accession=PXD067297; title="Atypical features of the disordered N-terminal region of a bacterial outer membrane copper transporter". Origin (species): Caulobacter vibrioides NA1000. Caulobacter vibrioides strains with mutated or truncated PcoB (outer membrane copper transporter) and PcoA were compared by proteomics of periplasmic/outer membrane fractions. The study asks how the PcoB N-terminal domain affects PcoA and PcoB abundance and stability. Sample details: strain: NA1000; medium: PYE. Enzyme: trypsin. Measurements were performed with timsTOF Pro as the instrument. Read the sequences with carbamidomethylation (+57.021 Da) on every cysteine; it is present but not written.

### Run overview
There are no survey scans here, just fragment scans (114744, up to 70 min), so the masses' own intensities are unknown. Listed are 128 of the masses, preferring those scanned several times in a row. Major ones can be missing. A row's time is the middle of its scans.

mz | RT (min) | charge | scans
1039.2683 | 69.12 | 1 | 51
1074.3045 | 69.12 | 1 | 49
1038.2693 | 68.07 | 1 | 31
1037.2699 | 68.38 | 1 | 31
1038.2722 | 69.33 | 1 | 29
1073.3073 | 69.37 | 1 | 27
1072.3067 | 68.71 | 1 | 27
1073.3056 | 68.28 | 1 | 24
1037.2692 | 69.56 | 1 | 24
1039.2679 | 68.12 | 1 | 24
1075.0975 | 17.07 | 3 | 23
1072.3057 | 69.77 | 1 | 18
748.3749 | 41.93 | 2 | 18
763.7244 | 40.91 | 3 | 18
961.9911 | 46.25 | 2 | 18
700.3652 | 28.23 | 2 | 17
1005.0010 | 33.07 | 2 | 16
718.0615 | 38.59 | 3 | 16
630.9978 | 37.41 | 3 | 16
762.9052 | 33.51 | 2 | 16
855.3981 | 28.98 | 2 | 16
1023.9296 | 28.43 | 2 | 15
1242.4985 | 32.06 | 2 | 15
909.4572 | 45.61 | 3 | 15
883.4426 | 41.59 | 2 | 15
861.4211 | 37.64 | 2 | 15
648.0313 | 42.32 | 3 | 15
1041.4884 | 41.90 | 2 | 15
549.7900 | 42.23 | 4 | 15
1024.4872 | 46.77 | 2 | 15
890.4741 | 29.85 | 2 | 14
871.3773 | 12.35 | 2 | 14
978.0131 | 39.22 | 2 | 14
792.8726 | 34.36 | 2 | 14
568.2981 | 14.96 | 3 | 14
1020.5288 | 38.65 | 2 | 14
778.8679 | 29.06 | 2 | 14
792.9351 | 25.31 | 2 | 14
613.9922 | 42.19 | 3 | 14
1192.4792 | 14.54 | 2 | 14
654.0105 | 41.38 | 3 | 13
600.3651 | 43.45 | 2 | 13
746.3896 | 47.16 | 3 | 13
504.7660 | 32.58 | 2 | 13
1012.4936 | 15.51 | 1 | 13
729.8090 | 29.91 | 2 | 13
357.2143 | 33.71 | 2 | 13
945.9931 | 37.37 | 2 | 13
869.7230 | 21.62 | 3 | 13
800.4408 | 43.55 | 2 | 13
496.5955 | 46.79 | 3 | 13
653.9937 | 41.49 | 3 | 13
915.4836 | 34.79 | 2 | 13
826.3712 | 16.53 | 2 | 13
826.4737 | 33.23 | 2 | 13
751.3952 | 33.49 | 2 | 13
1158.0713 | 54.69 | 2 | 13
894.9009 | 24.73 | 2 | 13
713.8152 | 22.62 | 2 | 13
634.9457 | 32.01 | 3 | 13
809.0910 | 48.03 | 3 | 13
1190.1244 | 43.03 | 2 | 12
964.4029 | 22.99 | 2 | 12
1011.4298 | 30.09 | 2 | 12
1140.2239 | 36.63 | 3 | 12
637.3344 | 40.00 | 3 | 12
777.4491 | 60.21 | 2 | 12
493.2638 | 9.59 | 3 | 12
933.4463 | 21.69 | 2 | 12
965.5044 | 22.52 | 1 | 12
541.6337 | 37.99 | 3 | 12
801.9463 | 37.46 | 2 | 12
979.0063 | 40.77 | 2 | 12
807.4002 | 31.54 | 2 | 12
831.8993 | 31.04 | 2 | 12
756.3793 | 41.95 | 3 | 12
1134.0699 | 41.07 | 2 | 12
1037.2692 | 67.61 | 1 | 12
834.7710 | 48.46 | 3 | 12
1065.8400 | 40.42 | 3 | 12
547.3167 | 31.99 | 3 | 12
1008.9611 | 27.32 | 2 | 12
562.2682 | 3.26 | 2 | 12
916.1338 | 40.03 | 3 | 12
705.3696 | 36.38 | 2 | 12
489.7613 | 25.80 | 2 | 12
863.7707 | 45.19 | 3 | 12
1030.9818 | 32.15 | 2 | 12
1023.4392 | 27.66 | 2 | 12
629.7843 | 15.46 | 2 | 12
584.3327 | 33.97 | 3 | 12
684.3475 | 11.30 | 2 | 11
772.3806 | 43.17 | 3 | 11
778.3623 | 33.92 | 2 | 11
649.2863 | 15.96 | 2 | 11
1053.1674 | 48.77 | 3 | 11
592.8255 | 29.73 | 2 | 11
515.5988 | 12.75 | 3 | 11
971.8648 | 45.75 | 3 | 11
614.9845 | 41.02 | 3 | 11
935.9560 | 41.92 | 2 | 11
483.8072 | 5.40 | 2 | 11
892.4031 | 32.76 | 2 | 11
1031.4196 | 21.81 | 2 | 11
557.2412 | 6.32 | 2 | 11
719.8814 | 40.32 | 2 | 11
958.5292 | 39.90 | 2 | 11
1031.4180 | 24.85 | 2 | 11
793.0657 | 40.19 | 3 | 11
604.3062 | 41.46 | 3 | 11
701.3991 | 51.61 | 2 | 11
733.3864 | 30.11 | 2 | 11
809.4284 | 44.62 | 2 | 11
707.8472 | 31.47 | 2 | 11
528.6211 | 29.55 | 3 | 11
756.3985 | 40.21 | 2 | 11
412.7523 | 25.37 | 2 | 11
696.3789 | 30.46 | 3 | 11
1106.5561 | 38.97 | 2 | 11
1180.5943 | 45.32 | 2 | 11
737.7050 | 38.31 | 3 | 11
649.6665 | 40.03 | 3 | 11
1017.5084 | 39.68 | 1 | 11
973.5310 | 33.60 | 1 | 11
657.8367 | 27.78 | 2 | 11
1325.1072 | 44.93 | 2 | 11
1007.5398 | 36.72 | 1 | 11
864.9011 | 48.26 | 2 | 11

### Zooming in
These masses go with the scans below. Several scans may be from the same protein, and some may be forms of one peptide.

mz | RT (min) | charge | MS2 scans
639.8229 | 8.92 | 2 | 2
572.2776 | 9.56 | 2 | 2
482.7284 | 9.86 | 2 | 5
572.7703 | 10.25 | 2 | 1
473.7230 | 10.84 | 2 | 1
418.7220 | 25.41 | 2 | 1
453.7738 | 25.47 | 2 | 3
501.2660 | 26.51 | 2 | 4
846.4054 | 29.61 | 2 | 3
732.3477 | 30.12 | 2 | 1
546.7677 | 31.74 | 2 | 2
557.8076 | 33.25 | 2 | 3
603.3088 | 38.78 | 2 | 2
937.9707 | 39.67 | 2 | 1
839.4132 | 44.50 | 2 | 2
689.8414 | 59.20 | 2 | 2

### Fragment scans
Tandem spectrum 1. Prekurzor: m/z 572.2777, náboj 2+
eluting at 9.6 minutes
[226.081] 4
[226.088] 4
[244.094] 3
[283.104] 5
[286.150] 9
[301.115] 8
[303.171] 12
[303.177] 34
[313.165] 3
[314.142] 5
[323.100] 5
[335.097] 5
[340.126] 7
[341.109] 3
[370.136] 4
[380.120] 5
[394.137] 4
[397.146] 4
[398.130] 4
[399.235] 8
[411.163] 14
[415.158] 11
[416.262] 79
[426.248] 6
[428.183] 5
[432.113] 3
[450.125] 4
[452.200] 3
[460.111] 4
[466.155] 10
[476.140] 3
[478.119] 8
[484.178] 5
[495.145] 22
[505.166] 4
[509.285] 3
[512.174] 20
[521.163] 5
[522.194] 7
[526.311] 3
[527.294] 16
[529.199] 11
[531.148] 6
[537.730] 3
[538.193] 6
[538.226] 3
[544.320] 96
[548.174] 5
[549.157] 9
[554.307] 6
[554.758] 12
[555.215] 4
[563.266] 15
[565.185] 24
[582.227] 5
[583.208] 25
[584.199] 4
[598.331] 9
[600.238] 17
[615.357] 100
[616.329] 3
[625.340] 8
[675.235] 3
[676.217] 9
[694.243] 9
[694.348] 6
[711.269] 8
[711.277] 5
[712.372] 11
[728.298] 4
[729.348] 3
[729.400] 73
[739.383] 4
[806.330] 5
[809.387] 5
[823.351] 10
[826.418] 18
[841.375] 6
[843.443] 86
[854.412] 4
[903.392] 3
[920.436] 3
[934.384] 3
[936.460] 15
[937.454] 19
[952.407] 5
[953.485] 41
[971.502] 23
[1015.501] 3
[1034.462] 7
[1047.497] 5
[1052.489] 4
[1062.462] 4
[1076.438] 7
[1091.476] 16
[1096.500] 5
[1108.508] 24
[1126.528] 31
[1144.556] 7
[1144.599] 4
Peak identities:
303.18: y2+
416.26: y3+
544.32: y4+
615.36: y5+
729.40: y6+
843.44: y7+
971.50: y8+
301.12: b3+
415.16: b4+
529.20: b5+
600.24: b6+
728.30: b7+
841.38: b8+
286.15: y2-NH3+
399.24: y3-NH3+
526.31: y4-H2O+
527.29: y4-NH3+
598.33: y5-NH3+
712.37: y6-NH3+
826.42: y7-NH3+
283.10: b3-H2O+
397.15: b4-H2O+
398.13: b4-NH3+
512.17: b5-NH3+
582.23: b6-H2O+
583.21: b6-NH3+
711.27: b7-NH3+
952.41: b9-NH3+
244.09: int. DQ
Assignment: GDQNNAQLQR (99%)

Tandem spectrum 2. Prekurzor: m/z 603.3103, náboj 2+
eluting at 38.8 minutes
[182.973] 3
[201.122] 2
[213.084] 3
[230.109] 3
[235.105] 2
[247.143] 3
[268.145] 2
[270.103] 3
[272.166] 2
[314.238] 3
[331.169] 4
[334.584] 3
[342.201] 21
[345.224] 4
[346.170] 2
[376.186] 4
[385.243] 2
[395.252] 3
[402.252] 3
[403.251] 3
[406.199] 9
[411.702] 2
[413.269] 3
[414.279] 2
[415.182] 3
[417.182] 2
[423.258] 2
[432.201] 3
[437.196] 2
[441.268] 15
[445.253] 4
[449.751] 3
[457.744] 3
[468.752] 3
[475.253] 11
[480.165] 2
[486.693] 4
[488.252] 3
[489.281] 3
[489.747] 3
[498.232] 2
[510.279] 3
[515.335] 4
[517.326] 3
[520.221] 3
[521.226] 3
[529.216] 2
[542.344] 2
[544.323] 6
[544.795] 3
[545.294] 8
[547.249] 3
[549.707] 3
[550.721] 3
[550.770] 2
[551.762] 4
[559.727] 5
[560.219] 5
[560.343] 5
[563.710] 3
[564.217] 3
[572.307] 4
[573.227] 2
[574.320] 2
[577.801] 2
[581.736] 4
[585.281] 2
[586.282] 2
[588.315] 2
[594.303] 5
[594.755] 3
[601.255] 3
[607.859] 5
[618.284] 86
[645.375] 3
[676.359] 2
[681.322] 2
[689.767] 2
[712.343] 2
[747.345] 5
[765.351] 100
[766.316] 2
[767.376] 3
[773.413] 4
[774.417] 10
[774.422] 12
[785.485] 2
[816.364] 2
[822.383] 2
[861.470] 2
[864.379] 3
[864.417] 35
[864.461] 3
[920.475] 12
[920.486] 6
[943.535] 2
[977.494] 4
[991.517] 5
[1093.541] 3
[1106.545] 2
Peak identities:
406.20: y4+
521.23: y5+
618.28: y6+
765.35: y7+
864.42: y8+
977.49: y9+
342.20: b3+
441.27: b4+
331.17: y3-H2O+
601.26: y6-NH3+
747.35: y7-H2O+
423.26: b4-H2O+
201.12: a2+
594.30: p-H2O++
213.08: int. PD
247.14: int. VF
475.25: int. DLVF
Assignment: IDLVFPDGSSR (99%)

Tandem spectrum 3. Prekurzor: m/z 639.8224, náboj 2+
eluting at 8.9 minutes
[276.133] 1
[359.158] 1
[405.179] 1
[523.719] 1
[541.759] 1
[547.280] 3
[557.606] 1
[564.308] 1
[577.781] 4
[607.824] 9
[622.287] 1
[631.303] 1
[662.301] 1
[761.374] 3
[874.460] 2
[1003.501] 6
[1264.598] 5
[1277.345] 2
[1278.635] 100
Peak identities:
547.28: y4+
662.30: y5+
761.37: y6+
874.46: y7+
276.13: b2+
405.18: b3+
607.82: p-CH4SO++
631.30: p-NH3++
1278.64: p+
Assignment: M[Oxidation]KEIVDRDEK (90%)

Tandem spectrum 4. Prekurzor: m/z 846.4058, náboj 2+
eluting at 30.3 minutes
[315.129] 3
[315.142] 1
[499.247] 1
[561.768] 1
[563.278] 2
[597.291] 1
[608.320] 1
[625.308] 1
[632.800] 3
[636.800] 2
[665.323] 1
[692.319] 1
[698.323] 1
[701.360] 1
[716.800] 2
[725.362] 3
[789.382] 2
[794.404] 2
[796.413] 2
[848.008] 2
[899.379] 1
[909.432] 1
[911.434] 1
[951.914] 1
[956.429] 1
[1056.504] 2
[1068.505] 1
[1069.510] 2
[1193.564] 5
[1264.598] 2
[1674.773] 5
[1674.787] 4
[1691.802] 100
Peak identities:
794.40: y7+
909.43: y8+
1056.50: y9+
1193.56: y10+
597.29: y10++
1264.60: y11+
632.80: y11++
789.38: y14++
315.13: b3+
499.25: b5+
1068.51: b10+
563.28: b11++
1691.80: p+
Assignment: NEAIAHFDGIGEQYK (99%)

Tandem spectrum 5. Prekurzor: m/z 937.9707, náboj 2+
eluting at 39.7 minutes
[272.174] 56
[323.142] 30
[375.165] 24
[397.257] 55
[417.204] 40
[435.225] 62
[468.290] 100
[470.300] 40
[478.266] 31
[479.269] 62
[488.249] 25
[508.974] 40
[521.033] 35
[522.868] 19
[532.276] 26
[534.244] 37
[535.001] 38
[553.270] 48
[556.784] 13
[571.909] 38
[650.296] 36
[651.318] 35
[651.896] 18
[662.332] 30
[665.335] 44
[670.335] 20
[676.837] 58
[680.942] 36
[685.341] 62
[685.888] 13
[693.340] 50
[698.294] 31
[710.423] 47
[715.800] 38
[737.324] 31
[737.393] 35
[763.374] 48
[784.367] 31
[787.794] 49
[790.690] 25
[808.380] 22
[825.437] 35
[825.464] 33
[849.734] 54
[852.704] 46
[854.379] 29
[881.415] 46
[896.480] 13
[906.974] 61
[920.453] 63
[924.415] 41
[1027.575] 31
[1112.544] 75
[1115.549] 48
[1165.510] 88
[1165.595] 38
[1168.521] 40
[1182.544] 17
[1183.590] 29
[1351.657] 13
Peak identities:
397.26: y3+
468.29: y4+
710.42: y6+
825.44: y7+
896.48: y8+
1112.54: y10+
556.78: y10++
1183.59: y11+
685.34: y12++
881.42: y16++
435.23: b4+
763.37: b7+
1165.51: b11+
808.38: b15++
1165.60: y11-H2O+
1351.66: y12-H2O+
676.84: y12-NH3++
488.25: b5-H2O+
Assignment: IYGTAWASEADLEAHLK (99%)

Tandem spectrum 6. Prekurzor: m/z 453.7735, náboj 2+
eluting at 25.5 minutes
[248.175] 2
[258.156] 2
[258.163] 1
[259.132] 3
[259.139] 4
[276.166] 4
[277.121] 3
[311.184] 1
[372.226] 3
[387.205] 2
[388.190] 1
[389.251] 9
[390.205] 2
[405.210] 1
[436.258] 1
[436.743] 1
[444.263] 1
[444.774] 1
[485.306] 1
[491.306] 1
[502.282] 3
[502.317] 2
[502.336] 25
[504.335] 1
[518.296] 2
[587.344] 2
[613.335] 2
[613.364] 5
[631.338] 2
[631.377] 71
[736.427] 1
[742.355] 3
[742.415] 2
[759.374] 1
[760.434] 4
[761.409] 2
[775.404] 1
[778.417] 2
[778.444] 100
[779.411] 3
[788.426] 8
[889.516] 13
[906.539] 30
Peak identities:
389.25: y3+
502.34: y4+
778.44: y6+
276.17: b2+
405.21: b3+
518.30: b4+
631.38: b5+
258.16: y2-H2O+
372.23: y3-NH3+
485.31: y4-NH3+
760.43: y6-H2O+
761.41: y6-NH3+
258.16: b2-H2O+
259.14: b2-NH3+
387.21: b3-H2O+
388.19: b3-NH3+
613.36: b5-H2O+
248.18: a2+
444.77: p-H2O++
906.54: p+
390.21: int. FEI
Assignment: KFEILTR (99%)

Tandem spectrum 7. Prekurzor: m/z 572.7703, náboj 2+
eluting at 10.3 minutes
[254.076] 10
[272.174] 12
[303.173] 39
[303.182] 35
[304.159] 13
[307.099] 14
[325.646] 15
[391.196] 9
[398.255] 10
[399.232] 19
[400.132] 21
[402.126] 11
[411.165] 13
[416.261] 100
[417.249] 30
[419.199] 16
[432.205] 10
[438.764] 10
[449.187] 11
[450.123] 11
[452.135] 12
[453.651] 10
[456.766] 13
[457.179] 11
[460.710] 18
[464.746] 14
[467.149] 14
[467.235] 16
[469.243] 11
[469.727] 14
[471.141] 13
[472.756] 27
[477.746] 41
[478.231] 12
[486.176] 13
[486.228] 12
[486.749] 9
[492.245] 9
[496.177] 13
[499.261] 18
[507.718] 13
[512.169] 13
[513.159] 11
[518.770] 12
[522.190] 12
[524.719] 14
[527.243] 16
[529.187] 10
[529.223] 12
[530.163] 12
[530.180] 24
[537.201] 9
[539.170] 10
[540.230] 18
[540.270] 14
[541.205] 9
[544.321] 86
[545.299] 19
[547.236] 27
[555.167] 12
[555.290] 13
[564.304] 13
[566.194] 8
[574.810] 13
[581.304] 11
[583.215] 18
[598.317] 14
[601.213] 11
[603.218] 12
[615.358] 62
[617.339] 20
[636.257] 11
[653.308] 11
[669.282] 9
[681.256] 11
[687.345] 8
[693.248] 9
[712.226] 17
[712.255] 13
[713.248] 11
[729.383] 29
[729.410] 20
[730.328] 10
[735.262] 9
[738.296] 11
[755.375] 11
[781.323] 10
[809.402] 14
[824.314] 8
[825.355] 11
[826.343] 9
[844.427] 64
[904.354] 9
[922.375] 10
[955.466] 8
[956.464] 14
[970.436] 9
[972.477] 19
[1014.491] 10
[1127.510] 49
Compared with scan 1, the neutral mass is about 0.99 Da heavier. Recurring here: scan 1's y2+, y3+, y4+, y5+ and y6+. Moved by the same mass: that scan's b5+ to 530.18, b6+ to 601.21, y7+ to 844.43, y8+ to 972.48.
Peak identities:
303.17: y2+
416.26: y3+
544.32: y4+
615.36: y5+
729.41: y6+
844.43: y7+
972.48: y8+
486.75: y8++
530.18: b5+
601.21: b6+
970.44: b9+
399.23: y3-NH3+
955.47: y8-NH3+
478.23: y8-NH3++
512.17: b5-H2O+
513.16: b5-NH3+
583.22: b6-H2O+
712.26: b7-NH3+
Assignment: GDQN[Deamidated]NAQLQR (60%); GDQNN[Deamidated]AQLQR (35%)

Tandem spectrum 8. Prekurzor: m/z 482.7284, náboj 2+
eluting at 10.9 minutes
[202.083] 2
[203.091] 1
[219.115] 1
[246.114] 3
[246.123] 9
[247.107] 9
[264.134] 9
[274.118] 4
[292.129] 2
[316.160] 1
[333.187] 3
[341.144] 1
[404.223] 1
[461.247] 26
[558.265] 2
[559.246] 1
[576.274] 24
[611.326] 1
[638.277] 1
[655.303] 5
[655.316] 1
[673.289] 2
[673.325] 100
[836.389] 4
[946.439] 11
Peak identities:
333.19: y3+
404.22: y4+
461.25: y5+
576.27: y6+
673.33: y7+
836.39: y8+
292.13: b2+
316.16: y3-NH3+
558.27: y6-H2O+
559.25: y6-NH3+
655.32: y7-H2O+
274.12: b2-H2O+
264.13: a2+
341.14: int. PDGA
Assignment: QYPDGATGR (99%)

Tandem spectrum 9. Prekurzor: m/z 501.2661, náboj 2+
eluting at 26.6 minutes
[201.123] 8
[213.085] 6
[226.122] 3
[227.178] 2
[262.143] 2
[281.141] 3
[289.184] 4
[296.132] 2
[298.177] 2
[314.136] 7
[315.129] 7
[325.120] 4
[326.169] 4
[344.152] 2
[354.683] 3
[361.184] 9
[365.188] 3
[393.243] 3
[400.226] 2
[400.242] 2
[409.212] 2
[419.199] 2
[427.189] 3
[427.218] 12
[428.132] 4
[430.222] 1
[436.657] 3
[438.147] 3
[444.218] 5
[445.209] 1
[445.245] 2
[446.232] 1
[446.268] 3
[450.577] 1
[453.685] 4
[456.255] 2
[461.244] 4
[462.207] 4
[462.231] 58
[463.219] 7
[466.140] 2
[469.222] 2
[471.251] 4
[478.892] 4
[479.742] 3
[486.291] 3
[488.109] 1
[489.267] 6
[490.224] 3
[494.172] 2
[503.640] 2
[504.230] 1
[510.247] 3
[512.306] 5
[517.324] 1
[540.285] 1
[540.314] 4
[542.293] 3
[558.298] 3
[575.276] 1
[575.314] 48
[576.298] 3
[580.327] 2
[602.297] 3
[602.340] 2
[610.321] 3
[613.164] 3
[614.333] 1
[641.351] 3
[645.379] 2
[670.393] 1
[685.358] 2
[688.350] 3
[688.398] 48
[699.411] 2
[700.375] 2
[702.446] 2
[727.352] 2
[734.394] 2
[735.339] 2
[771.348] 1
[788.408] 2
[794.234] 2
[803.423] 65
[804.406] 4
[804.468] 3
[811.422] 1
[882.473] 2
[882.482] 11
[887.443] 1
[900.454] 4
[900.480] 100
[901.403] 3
Peak identities:
361.18: y3+
462.23: y4+
575.31: y5+
688.40: y6+
803.42: y7+
900.48: y8+
314.14: b3+
427.22: b4+
641.35: b6+
444.22: y4-H2O+
445.21: y4-NH3+
670.39: y6-H2O+
882.47: y8-H2O+
409.21: b4-H2O+
213.09: int. PD
326.17: int. PDL
Assignment: TPDLLTGER (99%)

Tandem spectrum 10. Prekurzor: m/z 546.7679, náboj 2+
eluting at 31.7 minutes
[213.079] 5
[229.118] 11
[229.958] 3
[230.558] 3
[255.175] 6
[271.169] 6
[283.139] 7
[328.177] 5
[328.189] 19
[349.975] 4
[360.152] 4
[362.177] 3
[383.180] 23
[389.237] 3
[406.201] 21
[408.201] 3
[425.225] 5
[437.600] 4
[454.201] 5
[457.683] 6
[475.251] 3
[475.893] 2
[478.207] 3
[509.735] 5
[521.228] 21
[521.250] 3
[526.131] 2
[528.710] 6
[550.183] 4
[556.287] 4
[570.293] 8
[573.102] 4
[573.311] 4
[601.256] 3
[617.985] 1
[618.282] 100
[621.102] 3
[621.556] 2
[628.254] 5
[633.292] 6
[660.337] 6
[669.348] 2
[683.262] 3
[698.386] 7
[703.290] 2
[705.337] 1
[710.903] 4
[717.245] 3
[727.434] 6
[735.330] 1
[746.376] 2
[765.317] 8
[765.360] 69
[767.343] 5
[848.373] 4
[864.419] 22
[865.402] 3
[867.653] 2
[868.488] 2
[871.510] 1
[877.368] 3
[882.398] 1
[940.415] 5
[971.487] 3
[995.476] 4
Compared with scan 2, the neutral mass is about 113.08 Da lighter. Shared peaks include that scan's y4+, y5+, y6+, y7+ and y8+. Moved by the same mass: that scan's b3+ to 229.12 (b2+ here), b4+ to 328.19 (b3+ here).
Peak identities:
406.20: y4+
521.23: y5+
618.28: y6+
765.36: y7+
383.18: y7++
864.42: y8+
229.12: b2+
328.19: b3+
475.25: b4+
601.26: y6-NH3+
360.15: int. FPD
Assignment: DLVFPDGSSR (99%)

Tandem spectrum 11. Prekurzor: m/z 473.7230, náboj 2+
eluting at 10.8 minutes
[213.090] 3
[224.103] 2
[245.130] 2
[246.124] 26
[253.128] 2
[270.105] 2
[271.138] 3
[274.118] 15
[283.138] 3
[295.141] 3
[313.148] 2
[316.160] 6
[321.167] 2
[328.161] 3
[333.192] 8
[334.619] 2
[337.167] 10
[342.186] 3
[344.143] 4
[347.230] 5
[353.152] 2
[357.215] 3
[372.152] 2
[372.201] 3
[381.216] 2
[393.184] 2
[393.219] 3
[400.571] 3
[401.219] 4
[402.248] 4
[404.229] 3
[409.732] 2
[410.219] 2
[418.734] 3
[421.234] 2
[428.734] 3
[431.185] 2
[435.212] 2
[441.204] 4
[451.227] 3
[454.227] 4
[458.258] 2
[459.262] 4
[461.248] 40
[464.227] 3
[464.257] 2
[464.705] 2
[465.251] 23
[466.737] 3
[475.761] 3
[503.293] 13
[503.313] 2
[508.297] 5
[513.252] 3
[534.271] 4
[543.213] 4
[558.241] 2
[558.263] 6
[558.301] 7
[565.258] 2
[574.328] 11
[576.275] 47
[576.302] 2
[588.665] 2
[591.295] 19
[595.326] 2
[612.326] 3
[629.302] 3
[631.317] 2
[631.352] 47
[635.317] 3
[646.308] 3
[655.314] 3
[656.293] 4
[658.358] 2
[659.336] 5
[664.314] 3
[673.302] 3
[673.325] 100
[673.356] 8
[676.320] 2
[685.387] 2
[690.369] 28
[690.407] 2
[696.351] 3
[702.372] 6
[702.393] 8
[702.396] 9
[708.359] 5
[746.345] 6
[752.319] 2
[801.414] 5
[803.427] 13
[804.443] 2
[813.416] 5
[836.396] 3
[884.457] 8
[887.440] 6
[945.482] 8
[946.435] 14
Peak identities: -
Assignment: no reliable match

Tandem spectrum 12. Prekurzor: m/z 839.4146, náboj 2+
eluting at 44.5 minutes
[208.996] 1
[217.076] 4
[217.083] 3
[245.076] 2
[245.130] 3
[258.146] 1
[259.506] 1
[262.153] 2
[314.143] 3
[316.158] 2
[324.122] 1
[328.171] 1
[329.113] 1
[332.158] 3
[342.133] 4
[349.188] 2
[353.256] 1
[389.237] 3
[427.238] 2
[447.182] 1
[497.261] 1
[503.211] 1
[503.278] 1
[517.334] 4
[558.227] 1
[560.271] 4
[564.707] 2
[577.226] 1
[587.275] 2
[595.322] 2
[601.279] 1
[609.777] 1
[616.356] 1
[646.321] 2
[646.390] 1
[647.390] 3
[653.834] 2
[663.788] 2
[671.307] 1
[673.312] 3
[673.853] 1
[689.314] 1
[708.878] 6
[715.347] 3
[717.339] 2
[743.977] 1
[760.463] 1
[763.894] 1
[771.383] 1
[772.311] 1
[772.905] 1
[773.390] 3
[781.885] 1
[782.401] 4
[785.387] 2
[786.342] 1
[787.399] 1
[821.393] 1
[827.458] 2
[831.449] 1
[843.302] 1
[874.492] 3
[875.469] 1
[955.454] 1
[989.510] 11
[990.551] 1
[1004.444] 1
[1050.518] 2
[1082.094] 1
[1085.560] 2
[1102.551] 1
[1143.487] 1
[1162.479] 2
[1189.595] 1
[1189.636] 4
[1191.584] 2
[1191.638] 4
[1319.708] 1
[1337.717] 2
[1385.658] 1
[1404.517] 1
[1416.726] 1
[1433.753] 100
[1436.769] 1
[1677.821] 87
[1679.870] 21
Peak identities:
389.24: y3+
517.33: y4+
646.39: y5+
874.49: y7+
989.51: y8+
1189.64: y10+
595.32: y10++
1433.75: y12+
781.89: y13++
245.08: b2+
342.13: b3+
689.31: b6+
258.15: y2-H2O+
1085.56: y9-NH3+
1416.73: y12-NH3+
708.88: y12-NH3++
772.91: y13-H2O++
773.39: y13-NH3++
324.12: b3-H2O+
558.23: b5-H2O+
671.31: b6-H2O+
786.34: b7-H2O+
1143.49: b10-H2O+
1385.66: b12-NH3+
217.08: a2+
1677.82: p+
245.13: int. PF
332.16: int. PFS
560.27: int. PFSLD
Assignment: DEPFSLDDLEKIEK (99%)

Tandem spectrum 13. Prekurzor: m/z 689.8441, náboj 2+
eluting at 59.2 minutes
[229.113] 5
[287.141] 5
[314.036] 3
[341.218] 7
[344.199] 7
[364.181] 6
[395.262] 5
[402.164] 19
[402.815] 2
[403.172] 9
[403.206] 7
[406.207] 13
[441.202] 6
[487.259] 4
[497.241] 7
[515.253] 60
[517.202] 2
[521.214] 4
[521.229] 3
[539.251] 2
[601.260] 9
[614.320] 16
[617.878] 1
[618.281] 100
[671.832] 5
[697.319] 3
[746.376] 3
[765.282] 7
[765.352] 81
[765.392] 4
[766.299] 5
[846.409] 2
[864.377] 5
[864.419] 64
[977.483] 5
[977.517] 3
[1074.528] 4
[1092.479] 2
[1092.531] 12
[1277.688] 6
Compared with scan 2, this peptide measures about 173.07 Da heavier. Recurring here: that scan's y4+, y5+, y6+, y7+ and y8+.
Peak identities:
406.21: y4+
521.23: y5+
618.28: y6+
765.35: y7+
864.42: y8+
1092.53: y10+
287.14: b2+
402.16: b3+
515.25: b4+
614.32: b5+
601.26: y6-NH3+
846.41: y8-H2O+
1074.53: y10-H2O+
497.24: b4-H2O+
487.26: a4+
344.20: int. VFP
Assignment: [Acetyl]-MIDLVFPDGSSR (90%)

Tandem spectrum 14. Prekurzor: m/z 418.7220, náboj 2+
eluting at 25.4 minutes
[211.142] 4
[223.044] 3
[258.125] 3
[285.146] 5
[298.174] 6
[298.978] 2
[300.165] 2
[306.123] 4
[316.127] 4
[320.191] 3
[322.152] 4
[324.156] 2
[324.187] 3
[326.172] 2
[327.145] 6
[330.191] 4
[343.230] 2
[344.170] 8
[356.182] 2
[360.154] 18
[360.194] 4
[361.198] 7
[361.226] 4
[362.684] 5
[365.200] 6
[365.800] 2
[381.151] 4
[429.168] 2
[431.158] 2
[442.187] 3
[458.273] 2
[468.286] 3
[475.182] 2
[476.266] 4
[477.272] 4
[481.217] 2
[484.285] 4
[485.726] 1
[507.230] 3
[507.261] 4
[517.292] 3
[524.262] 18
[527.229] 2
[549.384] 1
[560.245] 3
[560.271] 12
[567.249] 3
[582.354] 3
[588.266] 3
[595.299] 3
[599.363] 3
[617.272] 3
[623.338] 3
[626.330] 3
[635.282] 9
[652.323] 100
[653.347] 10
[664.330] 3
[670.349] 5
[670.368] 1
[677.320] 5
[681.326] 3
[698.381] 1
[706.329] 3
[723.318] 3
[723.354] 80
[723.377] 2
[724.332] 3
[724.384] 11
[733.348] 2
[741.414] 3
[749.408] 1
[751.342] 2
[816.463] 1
Peak identities:
361.20: y2+
524.26: y3+
595.30: y4+
652.32: y5+
723.35: y6+
344.17: y2-NH3+
507.23: y3-NH3+
706.33: y6-NH3+
Assignment: LAGAYWR (99%)

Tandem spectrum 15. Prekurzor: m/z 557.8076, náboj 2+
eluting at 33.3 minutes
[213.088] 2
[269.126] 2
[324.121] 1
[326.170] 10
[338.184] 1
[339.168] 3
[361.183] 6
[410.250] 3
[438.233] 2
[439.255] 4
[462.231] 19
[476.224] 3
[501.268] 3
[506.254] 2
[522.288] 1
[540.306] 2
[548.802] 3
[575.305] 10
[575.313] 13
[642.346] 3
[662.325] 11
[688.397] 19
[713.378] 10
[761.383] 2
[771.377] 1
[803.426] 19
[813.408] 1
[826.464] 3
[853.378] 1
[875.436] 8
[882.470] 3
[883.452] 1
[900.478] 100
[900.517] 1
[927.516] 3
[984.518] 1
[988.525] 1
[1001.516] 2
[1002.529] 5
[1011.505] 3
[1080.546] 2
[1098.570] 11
Against scan 9, the neutral mass is about 113.08 Da heavier. Recurring here: that scan's y3+, y4+, y5+, y6+, y7+ and y8+. Moved by the same mass: that scan's b4+ to 540.31 (b5+ here).
Peak identities:
361.18: y3+
462.23: y4+
575.31: y5+
688.40: y6+
803.43: y7+
900.48: y8+
1001.52: y9+
501.27: y9++
540.31: b5+
882.47: y8-H2O+
883.45: y8-NH3+
522.29: b5-H2O+
548.80: p-H2O++
213.09: int. PD
326.17: int. PDL
439.26: int. PDLL
Assignment: LTPDLLTGER (99%)
Likely co-fragmented peptide: QINVSVWDR [z=2] - y3+ 476.22, y5+ 662.33, y7+ 875.44, y8+ 988.53

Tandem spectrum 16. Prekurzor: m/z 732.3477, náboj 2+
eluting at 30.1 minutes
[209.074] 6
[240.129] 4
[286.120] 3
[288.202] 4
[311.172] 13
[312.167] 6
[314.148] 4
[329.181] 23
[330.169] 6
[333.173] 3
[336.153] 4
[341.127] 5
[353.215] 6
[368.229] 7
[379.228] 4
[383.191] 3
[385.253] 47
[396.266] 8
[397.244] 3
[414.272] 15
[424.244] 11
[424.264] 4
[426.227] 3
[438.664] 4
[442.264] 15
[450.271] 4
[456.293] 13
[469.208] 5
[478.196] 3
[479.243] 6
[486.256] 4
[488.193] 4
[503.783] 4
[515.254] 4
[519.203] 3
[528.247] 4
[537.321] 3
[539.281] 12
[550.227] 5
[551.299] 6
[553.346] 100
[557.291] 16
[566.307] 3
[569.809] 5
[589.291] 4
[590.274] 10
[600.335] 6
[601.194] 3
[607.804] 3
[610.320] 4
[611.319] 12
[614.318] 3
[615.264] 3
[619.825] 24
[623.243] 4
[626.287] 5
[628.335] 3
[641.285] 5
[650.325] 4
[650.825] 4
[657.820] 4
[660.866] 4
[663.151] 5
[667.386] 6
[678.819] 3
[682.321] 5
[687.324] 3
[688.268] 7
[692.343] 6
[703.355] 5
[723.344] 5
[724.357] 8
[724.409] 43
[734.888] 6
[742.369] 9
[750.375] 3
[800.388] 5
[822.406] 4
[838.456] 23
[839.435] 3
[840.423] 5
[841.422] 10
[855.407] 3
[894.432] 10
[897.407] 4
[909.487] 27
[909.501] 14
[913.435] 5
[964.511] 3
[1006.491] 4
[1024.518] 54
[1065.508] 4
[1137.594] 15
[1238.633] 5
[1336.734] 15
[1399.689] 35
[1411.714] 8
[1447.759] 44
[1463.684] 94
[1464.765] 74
Peak identities:
333.17: y3+
590.27: y5+
703.36: y6+
840.42: y7+
822.41: y7-H2O+
723.34: p-H2O++
1463.68: p+
Assignment: TM[Oxidation]DLFHIQEEGK (90%)

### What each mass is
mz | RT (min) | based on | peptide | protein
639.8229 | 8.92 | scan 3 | M[Oxidation]KEIVDRDEK | thrS
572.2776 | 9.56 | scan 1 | GDQNNAQLQR | thrS
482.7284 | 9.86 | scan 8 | QYPDGATGR | thrS
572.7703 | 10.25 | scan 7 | GDQN[Deamidated]NAQLQR (site uncertain) | thrS
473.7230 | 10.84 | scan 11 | not assigned | -
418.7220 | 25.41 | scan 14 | LAGAYWR | thrS
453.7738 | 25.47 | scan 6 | KFEILTR | thrS
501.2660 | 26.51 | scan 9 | TPDLLTGER | thrS
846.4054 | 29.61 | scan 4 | NEAIAHFDGIGEQYK | thrS
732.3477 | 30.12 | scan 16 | TM[Oxidation]DLFHIQEEGK | thrS
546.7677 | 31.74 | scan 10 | DLVFPDGSSR | thrS
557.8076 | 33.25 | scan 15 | LTPDLLTGER | thrS
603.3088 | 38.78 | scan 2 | IDLVFPDGSSR | thrS
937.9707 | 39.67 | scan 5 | IYGTAWASEADLEAHLK | thrS
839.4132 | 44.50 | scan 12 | DEPFSLDDLEKIEK | thrS
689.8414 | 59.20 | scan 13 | [Acetyl]-MIDLVFPDGSSR | thrS

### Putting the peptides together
- Scans 1, 2, 3, 4, 5, 6, 7, 8, 9, 10, 12, 13, 14, 15 and 16: 14 peptides of Threonine--tRNA ligase (thrS, B8GZS7). These scans cover residues 1-21, 51-67, 114-127, 129-138, 147-161, 206-239 and 255-266 of its 655 residues.